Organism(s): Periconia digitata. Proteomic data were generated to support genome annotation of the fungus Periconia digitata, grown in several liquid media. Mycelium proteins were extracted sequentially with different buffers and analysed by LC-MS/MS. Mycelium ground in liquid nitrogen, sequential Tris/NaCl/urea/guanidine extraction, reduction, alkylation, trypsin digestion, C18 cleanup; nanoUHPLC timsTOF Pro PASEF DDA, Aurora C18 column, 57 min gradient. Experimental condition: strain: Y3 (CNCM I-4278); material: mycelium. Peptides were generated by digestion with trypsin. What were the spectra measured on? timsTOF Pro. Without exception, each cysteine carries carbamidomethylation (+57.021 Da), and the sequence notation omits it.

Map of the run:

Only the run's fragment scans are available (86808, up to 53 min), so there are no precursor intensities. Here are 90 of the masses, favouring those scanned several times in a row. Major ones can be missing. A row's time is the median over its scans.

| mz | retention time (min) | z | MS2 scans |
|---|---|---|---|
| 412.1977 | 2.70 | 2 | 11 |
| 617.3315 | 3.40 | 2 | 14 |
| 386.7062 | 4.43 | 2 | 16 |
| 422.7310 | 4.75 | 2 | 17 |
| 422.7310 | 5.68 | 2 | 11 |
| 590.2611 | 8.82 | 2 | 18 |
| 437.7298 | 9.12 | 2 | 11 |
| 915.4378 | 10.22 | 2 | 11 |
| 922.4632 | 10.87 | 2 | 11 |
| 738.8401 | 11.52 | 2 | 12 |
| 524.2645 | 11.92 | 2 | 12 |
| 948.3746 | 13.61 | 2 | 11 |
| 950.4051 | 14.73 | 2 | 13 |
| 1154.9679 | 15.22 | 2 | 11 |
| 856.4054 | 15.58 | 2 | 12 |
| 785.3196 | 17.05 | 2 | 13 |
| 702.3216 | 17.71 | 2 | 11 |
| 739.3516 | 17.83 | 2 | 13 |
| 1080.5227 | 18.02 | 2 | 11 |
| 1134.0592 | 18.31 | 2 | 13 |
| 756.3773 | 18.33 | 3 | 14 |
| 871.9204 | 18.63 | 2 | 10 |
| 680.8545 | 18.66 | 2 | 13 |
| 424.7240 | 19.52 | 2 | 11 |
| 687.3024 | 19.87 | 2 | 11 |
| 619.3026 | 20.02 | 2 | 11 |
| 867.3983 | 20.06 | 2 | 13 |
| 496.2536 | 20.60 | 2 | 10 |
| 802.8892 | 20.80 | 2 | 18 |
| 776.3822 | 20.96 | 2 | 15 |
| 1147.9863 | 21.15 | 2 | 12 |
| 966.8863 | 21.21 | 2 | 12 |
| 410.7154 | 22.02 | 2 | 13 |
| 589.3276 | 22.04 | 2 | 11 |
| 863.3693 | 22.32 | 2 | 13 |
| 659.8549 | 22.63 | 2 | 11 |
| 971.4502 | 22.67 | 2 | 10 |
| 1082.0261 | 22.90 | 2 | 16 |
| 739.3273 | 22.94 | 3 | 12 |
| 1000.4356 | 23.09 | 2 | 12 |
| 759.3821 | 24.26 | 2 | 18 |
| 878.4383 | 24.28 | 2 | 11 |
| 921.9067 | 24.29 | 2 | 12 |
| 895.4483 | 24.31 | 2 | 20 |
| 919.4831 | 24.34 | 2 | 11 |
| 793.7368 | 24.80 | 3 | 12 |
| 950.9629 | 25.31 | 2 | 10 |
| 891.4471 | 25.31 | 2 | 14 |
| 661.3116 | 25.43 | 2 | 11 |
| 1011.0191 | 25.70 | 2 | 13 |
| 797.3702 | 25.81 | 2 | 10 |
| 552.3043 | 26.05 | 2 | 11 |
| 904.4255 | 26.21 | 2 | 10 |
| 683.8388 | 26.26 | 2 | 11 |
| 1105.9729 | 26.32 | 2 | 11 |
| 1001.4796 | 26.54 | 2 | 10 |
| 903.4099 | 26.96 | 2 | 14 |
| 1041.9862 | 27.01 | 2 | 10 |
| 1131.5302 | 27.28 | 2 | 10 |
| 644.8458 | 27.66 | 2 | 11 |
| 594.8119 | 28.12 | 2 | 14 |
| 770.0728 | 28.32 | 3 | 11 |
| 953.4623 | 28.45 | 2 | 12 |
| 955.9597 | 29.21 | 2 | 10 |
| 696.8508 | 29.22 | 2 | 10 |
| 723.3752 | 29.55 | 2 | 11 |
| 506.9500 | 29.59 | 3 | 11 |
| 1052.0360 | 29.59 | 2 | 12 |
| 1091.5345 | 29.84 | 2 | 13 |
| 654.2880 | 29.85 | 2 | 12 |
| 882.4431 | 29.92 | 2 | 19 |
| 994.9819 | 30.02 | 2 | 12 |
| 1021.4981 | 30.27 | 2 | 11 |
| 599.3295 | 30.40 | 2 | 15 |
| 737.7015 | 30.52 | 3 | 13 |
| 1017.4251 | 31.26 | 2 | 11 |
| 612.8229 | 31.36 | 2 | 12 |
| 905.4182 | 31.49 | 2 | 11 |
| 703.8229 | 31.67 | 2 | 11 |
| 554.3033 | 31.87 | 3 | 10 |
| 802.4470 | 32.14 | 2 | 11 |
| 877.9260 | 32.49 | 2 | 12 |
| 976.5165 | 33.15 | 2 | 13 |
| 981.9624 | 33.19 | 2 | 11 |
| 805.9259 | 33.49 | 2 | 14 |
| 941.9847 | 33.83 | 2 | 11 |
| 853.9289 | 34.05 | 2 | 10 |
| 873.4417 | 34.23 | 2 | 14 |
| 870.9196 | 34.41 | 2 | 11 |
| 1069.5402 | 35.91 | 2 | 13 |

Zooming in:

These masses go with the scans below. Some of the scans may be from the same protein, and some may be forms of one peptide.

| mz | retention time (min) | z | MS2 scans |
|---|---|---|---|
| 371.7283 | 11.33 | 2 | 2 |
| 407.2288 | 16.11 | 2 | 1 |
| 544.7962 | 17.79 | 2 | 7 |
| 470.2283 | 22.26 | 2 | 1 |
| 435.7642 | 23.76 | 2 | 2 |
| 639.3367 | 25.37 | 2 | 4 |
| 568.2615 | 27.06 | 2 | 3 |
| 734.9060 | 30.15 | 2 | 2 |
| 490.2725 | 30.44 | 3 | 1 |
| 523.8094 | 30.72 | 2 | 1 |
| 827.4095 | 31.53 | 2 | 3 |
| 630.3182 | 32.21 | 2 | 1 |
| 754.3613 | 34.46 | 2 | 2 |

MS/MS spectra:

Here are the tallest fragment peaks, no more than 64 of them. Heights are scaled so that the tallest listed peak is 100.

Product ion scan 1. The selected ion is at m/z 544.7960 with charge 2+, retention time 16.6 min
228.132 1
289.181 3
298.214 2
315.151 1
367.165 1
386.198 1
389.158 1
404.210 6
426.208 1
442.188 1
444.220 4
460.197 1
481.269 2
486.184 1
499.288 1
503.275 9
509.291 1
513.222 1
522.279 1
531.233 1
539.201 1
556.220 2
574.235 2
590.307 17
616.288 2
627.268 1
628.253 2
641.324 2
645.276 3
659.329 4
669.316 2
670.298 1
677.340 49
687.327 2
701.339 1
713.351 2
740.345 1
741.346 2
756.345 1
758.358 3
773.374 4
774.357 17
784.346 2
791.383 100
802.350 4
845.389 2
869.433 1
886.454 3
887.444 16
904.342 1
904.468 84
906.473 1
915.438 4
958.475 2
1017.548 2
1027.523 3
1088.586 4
Identified fragments:
m/z 228.13: int(LN)
m/z 289.18: y3
m/z 298.21: b3
m/z 386.20: y4-H2O
m/z 404.21: y4
m/z 444.22: y9-NH3 2+
m/z 481.27: b5-H2O
m/z 499.29: b5
m/z 503.28: y5
m/z 590.31: y6
m/z 659.33: y7-H2O
m/z 677.34: y7
m/z 773.37: y8-H2O
m/z 774.36: y8-NH3
m/z 791.38: y8
m/z 886.45: y9-H2O
m/z 887.44: y9-NH3
m/z 904.47: y9
m/z 1017.55: y10
m/z 1088.59: precursor
Leading candidate: ALLNSSVDAAK 99%

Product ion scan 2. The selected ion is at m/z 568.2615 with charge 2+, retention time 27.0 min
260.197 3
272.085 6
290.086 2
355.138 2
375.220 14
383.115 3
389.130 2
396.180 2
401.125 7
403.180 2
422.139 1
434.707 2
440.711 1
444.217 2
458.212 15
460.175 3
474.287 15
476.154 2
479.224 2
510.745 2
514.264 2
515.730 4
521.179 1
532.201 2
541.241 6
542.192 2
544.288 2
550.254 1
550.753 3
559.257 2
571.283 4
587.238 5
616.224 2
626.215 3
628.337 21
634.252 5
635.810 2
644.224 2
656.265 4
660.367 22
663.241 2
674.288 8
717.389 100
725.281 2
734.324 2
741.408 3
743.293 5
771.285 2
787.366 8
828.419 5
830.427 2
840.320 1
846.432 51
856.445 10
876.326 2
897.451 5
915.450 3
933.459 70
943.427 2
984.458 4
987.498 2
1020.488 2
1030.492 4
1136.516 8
Identified fragments:
m/z 260.20: y2
m/z 272.09: b3-H2O
m/z 375.22: y3
m/z 401.13: b4-H2O
m/z 460.18: int(SEGW)
m/z 474.29: y4
m/z 476.15: b5
m/z 510.75: y9 2+
m/z 514.26: int(WVDI)
m/z 559.26: precursor-H2O 2+
m/z 644.22: b6-H2O
m/z 660.37: y5
m/z 717.39: y6
m/z 743.29: b7-H2O
m/z 828.42: y7-H2O
m/z 846.43: y7
m/z 876.33: b8
m/z 915.45: y8-H2O
m/z 933.46: y8
m/z 1020.49: y9
Leading candidate: DSSEGWVDIK 99%

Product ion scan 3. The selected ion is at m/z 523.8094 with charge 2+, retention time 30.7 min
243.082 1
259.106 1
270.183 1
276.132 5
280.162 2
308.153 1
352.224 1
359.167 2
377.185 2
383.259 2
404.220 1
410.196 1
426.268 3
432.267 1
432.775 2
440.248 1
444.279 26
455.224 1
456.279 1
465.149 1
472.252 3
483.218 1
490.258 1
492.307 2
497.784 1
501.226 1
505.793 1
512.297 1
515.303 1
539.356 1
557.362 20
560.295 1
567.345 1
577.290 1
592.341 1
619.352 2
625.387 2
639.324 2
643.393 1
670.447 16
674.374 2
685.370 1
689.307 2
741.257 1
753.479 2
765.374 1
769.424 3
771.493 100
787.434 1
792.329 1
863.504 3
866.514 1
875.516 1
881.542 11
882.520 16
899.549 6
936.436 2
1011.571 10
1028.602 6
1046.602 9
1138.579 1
Identified fragments:
m/z 259.11: b2-NH3
m/z 270.18: y5-H2O 2+
m/z 276.13: b2
m/z 359.17: b3-H2O
m/z 377.19: b3
m/z 426.27: y4-H2O
m/z 444.28: y4
m/z 456.28: int(QTIL)
m/z 472.25: b4-H2O
m/z 490.26: b4
m/z 515.30: precursor-NH3 2+
m/z 539.36: y5-H2O
m/z 557.36: y5
m/z 670.45: y6
m/z 753.48: y7-H2O
m/z 769.42: b7-H2O
m/z 771.49: y7
m/z 787.43: b7
m/z 881.54: y8-H2O
m/z 899.55: y8
Leading candidate: FQTILPSIK 99%

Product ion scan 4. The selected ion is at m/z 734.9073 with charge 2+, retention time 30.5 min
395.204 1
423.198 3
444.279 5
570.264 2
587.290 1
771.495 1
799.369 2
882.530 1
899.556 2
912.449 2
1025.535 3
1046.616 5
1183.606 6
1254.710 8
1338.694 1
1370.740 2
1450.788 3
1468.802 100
Compared with scan 3, the neutral mass is about 422.20 Da heavier. The peaks in common include that scan's y4, y7 and y8. Moved by the same mass: scan 3's b3 to 799.37 (b7 here), b4 to 912.45 (b8 here).
Identified fragments:
m/z 395.20: a4
m/z 423.20: b4
m/z 444.28: y4
m/z 570.26: b5
m/z 771.50: y7
m/z 799.37: b7
m/z 882.53: y8-NH3
m/z 899.56: y8
m/z 912.45: b8
m/z 1025.54: b9
m/z 1046.62: y9
m/z 1254.71: y11
m/z 1468.80: precursor
Leading candidate: VDAHFQTILPSIK 99%

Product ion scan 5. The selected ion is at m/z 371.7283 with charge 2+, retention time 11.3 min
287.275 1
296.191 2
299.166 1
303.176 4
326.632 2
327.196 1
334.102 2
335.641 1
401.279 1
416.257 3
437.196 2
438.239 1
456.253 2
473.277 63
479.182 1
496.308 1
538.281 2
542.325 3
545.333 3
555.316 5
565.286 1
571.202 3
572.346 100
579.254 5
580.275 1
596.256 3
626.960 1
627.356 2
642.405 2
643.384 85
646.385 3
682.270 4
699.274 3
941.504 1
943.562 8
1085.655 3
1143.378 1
Identified fragments:
m/z 299.17: int(GIQ)
m/z 303.18: y2
m/z 327.20: b4
m/z 416.26: y3
m/z 456.25: y4-NH3
m/z 473.28: y4
m/z 555.32: y5-NH3
m/z 572.35: y5
m/z 643.38: y6
Leading candidate: VAVGIQR 95%

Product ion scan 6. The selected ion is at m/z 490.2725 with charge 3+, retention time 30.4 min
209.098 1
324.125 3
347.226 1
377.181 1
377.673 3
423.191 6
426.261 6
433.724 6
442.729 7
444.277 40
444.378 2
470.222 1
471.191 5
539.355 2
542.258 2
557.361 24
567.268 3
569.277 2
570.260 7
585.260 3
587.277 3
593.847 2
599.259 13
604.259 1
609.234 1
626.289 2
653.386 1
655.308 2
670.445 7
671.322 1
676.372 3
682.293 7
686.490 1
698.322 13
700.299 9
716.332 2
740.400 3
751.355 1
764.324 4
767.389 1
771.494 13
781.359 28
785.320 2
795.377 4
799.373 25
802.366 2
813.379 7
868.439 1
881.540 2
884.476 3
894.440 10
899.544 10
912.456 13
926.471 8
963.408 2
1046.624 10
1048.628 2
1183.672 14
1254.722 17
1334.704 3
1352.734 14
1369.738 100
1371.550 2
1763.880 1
The same neutral mass as scan 4, at another charge and at about the same time. The peaks in common include scan 4's b5, b7, b8, y4, y7, y8, y9 and y11.
Identified fragments:
m/z 324.13: int(DAH)
m/z 347.23: y3
m/z 377.18: int(FQT)
m/z 423.19: b4
m/z 426.26: y4-H2O
m/z 444.28: y4
m/z 539.36: y5-H2O
m/z 557.36: y5
m/z 570.26: b5
m/z 670.45: y6
m/z 676.37: y12-H2O 2+
m/z 698.32: b6
m/z 771.49: y7
m/z 781.36: b7-H2O
m/z 799.37: b7
m/z 881.54: y8-H2O
m/z 894.44: b8-H2O
m/z 899.54: y8
m/z 912.46: b8
m/z 1046.62: y9
m/z 1183.67: y10
m/z 1254.72: y11
m/z 1352.73: y12-NH3
m/z 1369.74: y12
Leading candidate: VDAHFQTILPSIK 99%

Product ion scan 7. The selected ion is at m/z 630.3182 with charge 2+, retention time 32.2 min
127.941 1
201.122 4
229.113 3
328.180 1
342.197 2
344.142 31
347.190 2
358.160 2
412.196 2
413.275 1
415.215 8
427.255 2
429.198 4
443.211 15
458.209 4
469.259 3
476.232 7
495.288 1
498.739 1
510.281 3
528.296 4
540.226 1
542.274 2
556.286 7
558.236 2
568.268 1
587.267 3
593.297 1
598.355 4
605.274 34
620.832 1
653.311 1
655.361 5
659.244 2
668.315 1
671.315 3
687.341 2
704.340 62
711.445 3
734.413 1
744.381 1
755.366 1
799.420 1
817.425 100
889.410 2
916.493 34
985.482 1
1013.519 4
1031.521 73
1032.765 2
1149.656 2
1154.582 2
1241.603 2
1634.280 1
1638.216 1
Identified fragments:
m/z 201.12: a2
m/z 344.14: b3
m/z 347.19: y3
m/z 358.16: int(VEE)
m/z 415.22: a4
m/z 427.26: int(DVLV)
m/z 429.20: int(VEEA)
m/z 443.21: b4
m/z 476.23: y4
m/z 587.27: y5-H2O
m/z 605.27: y5
m/z 655.36: b6
m/z 704.34: y6
m/z 799.42: y7-H2O
m/z 817.43: y7
m/z 916.49: y8
m/z 1031.52: y9
Leading candidate: DIDVLVEEAEK 99%

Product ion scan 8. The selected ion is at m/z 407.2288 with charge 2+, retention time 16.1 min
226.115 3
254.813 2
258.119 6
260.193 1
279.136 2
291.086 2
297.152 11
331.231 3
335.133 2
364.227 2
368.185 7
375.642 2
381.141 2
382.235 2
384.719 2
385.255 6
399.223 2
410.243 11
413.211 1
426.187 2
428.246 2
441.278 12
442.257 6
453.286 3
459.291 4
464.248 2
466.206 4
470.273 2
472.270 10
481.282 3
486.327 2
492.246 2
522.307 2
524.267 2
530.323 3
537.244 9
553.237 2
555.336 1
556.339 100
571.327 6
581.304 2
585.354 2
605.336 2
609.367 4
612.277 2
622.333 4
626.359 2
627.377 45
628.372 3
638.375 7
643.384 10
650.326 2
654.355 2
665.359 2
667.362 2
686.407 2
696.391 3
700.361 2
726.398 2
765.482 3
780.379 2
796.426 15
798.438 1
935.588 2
Identified fragments:
m/z 226.12: int(PQ)
m/z 258.12: b2
m/z 260.19: y2
m/z 297.15: int(APQ)
m/z 331.23: y3
m/z 441.28: y4-H2O
m/z 442.26: y4-NH3
m/z 459.29: y4
m/z 466.21: b4-NH3
m/z 537.24: b5-NH3
m/z 556.34: y5
m/z 627.38: y6
m/z 650.33: b6-NH3
m/z 667.36: b6
Leading candidate: WAPQALK 99%

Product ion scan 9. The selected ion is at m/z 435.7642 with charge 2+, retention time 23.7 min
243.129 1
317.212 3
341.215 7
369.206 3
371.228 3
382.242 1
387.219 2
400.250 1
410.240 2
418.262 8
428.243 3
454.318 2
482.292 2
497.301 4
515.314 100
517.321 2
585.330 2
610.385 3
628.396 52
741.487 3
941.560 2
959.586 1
Identified fragments:
m/z 243.13: b2
m/z 317.21: y3
m/z 400.25: y4-H2O
m/z 418.26: y4
m/z 497.30: y5-H2O
m/z 515.31: y5
m/z 610.39: y6-H2O
m/z 628.40: y6
m/z 741.49: y7
Leading candidate: EIIPTGLK 99%

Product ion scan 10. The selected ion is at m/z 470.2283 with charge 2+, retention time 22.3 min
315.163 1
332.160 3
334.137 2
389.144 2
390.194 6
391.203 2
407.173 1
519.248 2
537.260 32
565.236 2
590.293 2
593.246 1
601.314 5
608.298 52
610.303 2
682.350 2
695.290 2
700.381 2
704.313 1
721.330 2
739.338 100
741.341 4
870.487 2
Identified fragments:
m/z 315.16: y3-H2O
m/z 332.16: b3
m/z 334.14: int(FGE)
m/z 390.19: y4
m/z 407.17: int(MAFG)
m/z 519.25: y5-H2O
m/z 537.26: y5
m/z 590.29: y6-H2O
m/z 608.30: y6
m/z 721.33: y7-H2O
m/z 739.34: y7
Leading candidate: SLMAFGEGK 99%

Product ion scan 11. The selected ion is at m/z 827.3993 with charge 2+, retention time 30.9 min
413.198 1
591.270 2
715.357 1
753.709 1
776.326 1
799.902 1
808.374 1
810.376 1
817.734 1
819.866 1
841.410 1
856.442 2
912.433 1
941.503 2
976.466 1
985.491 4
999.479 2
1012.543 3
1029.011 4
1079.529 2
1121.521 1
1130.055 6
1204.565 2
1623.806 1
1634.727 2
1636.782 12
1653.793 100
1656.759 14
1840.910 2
Identified fragments:
m/z 591.27: y4
m/z 1204.57: y9
m/z 1653.79: precursor
Leading candidate: AHQIEGWLQEWEK 60%; alternatively something unlisted 40%

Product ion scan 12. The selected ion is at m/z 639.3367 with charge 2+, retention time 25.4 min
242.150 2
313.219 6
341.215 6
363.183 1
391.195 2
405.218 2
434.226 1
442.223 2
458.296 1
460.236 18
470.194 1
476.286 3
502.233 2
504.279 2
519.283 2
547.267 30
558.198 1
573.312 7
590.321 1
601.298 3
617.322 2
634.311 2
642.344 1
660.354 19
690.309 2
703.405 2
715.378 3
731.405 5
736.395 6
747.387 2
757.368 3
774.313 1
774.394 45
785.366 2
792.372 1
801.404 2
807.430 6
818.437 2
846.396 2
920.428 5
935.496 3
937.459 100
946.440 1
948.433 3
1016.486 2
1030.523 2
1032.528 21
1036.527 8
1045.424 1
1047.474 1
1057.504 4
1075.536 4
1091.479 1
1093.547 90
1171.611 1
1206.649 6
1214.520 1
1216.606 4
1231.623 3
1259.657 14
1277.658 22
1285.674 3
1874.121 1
Identified fragments:
m/z 242.15: b3
m/z 313.22: a4
m/z 341.22: b4
m/z 363.18: y3
m/z 391.20: int(YNL)
m/z 442.22: y4-H2O
m/z 460.24: y4
m/z 476.29: a5
m/z 504.28: b5
m/z 547.27: y5
m/z 601.30: b6-NH3
m/z 642.34: y6-H2O
m/z 660.35: y6
m/z 731.41: b7
m/z 757.37: y7-NH3
m/z 774.39: y7
m/z 801.40: b8-NH3
m/z 818.44: b8
m/z 920.43: y8-NH3
m/z 937.46: y8
m/z 1030.52: b10
m/z 1036.53: y9
m/z 1075.54: y10-H2O
m/z 1093.55: y10
Leading candidate: AIGVYNLSPDTK 99%

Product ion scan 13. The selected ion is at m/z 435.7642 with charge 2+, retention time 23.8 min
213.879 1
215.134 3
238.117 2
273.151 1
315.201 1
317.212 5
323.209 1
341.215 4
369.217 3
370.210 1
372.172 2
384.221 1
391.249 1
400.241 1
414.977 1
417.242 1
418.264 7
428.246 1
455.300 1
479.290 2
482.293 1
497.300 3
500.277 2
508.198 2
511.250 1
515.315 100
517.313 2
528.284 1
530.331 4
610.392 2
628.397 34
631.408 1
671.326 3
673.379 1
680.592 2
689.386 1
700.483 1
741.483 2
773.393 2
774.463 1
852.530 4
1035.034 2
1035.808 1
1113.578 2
The same precursor as scan 9 and at about the same time. Shared peaks include that scan's y3, y4, y5, y6 and y7.
Identified fragments:
m/z 215.13: a2
m/z 317.21: y3
m/z 418.26: y4
m/z 497.30: y5-H2O
m/z 515.32: y5
m/z 610.39: y6-H2O
m/z 628.40: y6
m/z 741.48: y7
Leading candidate: EIIPTGLK 99%

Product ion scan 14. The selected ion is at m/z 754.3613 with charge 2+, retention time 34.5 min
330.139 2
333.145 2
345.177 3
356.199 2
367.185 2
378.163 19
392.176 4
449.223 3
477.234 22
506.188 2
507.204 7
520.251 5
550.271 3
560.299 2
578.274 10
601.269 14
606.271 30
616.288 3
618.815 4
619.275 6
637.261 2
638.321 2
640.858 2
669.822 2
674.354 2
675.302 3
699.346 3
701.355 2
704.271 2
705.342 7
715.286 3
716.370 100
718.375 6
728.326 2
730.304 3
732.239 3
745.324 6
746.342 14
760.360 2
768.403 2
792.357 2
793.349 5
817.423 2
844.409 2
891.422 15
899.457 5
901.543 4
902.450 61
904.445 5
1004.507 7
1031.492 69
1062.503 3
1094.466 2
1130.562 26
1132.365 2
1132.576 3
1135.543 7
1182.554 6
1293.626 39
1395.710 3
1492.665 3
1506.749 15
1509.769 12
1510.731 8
Identified fragments:
m/z 378.16: b3
m/z 449.22: y4
m/z 477.23: b4
m/z 520.25: y5
m/z 606.27: b5
m/z 699.35: y7-NH3
m/z 716.37: y7
m/z 792.36: b6
m/z 902.45: y8
m/z 1031.49: y9
m/z 1130.56: y10
m/z 1293.63: y11
Leading candidate: DVYVEWPVAGNMK 99%
Apparently also in the isolation window: DGTTMLWDLNESK [z=2] - b5 506.19, b6 619.28, y6 705.34, y9 1135.54

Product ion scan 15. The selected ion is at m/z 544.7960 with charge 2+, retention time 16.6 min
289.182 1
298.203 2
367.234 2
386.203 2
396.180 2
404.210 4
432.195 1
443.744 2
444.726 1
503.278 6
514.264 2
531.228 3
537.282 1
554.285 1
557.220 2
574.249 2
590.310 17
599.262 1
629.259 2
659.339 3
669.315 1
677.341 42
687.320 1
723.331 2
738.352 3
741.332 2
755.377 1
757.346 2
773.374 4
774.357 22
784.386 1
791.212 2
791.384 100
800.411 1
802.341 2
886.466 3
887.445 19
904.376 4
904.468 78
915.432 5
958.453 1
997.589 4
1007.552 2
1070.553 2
Same precursor as scan 1 and at about the same time. Shared peaks include scan 1's y3, y4, y5, y6, y7, y8 and y9.
Identified fragments:
m/z 289.18: y3
m/z 386.20: y4-H2O
m/z 404.21: y4
m/z 503.28: y5
m/z 590.31: y6
m/z 677.34: y7
m/z 773.37: y8-H2O
m/z 774.36: y8-NH3
m/z 791.38: y8
m/z 800.41: b8
m/z 887.45: y9-NH3
m/z 904.47: y9
Leading candidate: ALLNSSVDAAK 99%

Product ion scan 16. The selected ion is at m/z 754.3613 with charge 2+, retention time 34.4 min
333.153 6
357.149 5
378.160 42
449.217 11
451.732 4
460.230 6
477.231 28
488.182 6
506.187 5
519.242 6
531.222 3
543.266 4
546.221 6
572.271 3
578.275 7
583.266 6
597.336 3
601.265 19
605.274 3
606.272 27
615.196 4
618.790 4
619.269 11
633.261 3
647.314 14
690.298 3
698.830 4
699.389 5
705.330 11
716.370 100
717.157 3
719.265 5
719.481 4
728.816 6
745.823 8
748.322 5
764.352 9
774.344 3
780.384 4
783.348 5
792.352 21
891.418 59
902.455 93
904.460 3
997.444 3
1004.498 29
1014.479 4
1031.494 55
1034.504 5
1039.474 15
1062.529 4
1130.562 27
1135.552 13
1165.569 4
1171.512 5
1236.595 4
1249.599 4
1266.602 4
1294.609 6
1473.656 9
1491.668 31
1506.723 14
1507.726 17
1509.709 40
Same precursor as scan 14 and at about the same time. The peaks in common include that scan's b4, b5, b6, y4, y7, y8, y9 and y10.
Identified fragments:
m/z 378.16: b3
m/z 449.22: y4
m/z 451.73: y8 2+
m/z 477.23: b4
m/z 578.28: a5
m/z 606.27: b5
m/z 647.31: y11 2+
m/z 716.37: y7
m/z 764.35: a6
m/z 774.34: b6-H2O
m/z 792.35: b6
m/z 902.46: y8
m/z 1014.48: y9-NH3
m/z 1031.49: y9
m/z 1130.56: y10
m/z 1507.73: precursor
Leading candidate: DVYVEWPVAGNMK 99%
Apparently also in the isolation window: DGTTMLWDLNESK [z=2] - b5 506.19, b6 619.27, y7 891.42, y8 1004.50

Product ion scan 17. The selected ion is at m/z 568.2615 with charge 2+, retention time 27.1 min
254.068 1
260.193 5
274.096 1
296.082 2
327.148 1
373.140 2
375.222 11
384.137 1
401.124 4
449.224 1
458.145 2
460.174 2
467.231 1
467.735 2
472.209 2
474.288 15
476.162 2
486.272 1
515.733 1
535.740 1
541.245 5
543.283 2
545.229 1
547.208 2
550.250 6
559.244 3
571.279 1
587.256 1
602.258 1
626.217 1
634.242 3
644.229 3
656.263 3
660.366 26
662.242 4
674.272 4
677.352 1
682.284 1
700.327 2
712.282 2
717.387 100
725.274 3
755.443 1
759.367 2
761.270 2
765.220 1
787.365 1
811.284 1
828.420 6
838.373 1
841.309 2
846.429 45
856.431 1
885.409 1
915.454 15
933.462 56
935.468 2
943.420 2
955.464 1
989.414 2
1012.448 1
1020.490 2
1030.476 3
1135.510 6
The same precursor as scan 2 and at about the same time. The peaks in common include that scan's y2, y3, y4, y5, y6, y7, y8 and y9.
Identified fragments:
m/z 260.19: y2
m/z 375.22: y3
m/z 401.12: b4-H2O
m/z 458.15: b5-H2O
m/z 467.23: y8 2+
m/z 474.29: y4
m/z 476.16: b5
m/z 634.24: a6
m/z 644.23: b6-H2O
m/z 660.37: y5
m/z 662.24: b6
m/z 717.39: y6
m/z 828.42: y7-H2O
m/z 846.43: y7
m/z 915.45: y8-H2O
m/z 933.46: y8
m/z 989.41: b9
m/z 1020.49: y9
m/z 1135.51: precursor
Leading candidate: DSSEGWVDIK 99%

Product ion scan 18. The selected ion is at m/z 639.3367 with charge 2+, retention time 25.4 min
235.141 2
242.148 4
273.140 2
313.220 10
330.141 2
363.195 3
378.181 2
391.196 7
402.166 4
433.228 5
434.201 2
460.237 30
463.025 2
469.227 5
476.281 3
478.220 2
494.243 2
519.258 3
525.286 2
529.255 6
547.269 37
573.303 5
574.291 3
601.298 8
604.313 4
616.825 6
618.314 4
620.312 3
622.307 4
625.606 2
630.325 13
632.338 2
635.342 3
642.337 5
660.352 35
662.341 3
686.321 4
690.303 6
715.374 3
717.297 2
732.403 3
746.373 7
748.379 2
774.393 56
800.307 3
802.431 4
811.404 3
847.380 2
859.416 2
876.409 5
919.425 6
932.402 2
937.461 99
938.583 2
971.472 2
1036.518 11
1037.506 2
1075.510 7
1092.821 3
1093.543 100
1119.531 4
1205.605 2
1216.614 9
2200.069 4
Same precursor as scan 12 and at about the same time. Shared peaks include scan 12's b3, y4, y5, y6, y7, y8, y9 and y10.
Identified fragments:
m/z 242.15: b3
m/z 391.20: int(YNL)
m/z 434.20: int(GVYN)
m/z 460.24: y4
m/z 469.23: y8 2+
m/z 529.26: y5-H2O
m/z 547.27: y5
m/z 601.30: b6-NH3
m/z 618.31: b6
m/z 630.33: precursor-H2O 2+
m/z 642.34: y6-H2O
m/z 660.35: y6
m/z 774.39: y7
m/z 937.46: y8
m/z 1036.52: y9
m/z 1093.54: y10
Leading candidate: AIGVYNLSPDTK 99%

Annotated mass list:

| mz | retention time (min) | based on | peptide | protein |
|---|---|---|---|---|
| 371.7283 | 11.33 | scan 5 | VAVGIQR | Oxidoreductase (A0A9W4UE26) |
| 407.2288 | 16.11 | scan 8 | WAPQALK | Oxidoreductase (A0A9W4UE26) |
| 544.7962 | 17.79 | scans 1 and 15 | ALLNSSVDAAK | Oxidoreductase (A0A9W4UE26) |
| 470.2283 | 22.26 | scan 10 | SLMAFGEGK | Oxidoreductase (A0A9W4UE26) |
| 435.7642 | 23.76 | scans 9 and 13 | EIIPTGLK | Oxidoreductase (A0A9W4UE26) |
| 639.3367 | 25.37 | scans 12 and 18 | AIGVYNLSPDTK | Oxidoreductase (A0A9W4UE26) |
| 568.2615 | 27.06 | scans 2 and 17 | DSSEGWVDIK | Oxidoreductase (A0A9W4UE26) |
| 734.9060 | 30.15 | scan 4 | VDAHFQTILPSIK | Oxidoreductase (A0A9W4UE26) |
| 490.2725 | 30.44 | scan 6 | VDAHFQTILPSIK | Oxidoreductase (A0A9W4UE26) |
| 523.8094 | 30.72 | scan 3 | FQTILPSIK | Oxidoreductase (A0A9W4UE26) |
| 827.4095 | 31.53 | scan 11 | AHQIEGWLQEWEK (uncertain) | Oxidoreductase (A0A9W4UE26), if the peptide is right |
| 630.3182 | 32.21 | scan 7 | DIDVLVEEAEK | Oxidoreductase (A0A9W4UE26) |
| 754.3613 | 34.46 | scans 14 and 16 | DVYVEWPVAGNMK | Oxidoreductase (A0A9W4UE26) |

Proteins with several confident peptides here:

- Scans 1, 2, 3, 4, 5, 6, 7, 8, 9, 10, 12, 13, 14, 15, 16, 17 and 18: 11 peptides of Oxidoreductase (PDIGIT_LOCUS6066, A0A9W4UE26). These scans cover residues 40-50, 52-63, 86-98, 102-125, 130-136, 138-144, 174-181 and 344-362 of its 383 residues. Scan 11 may belong here too.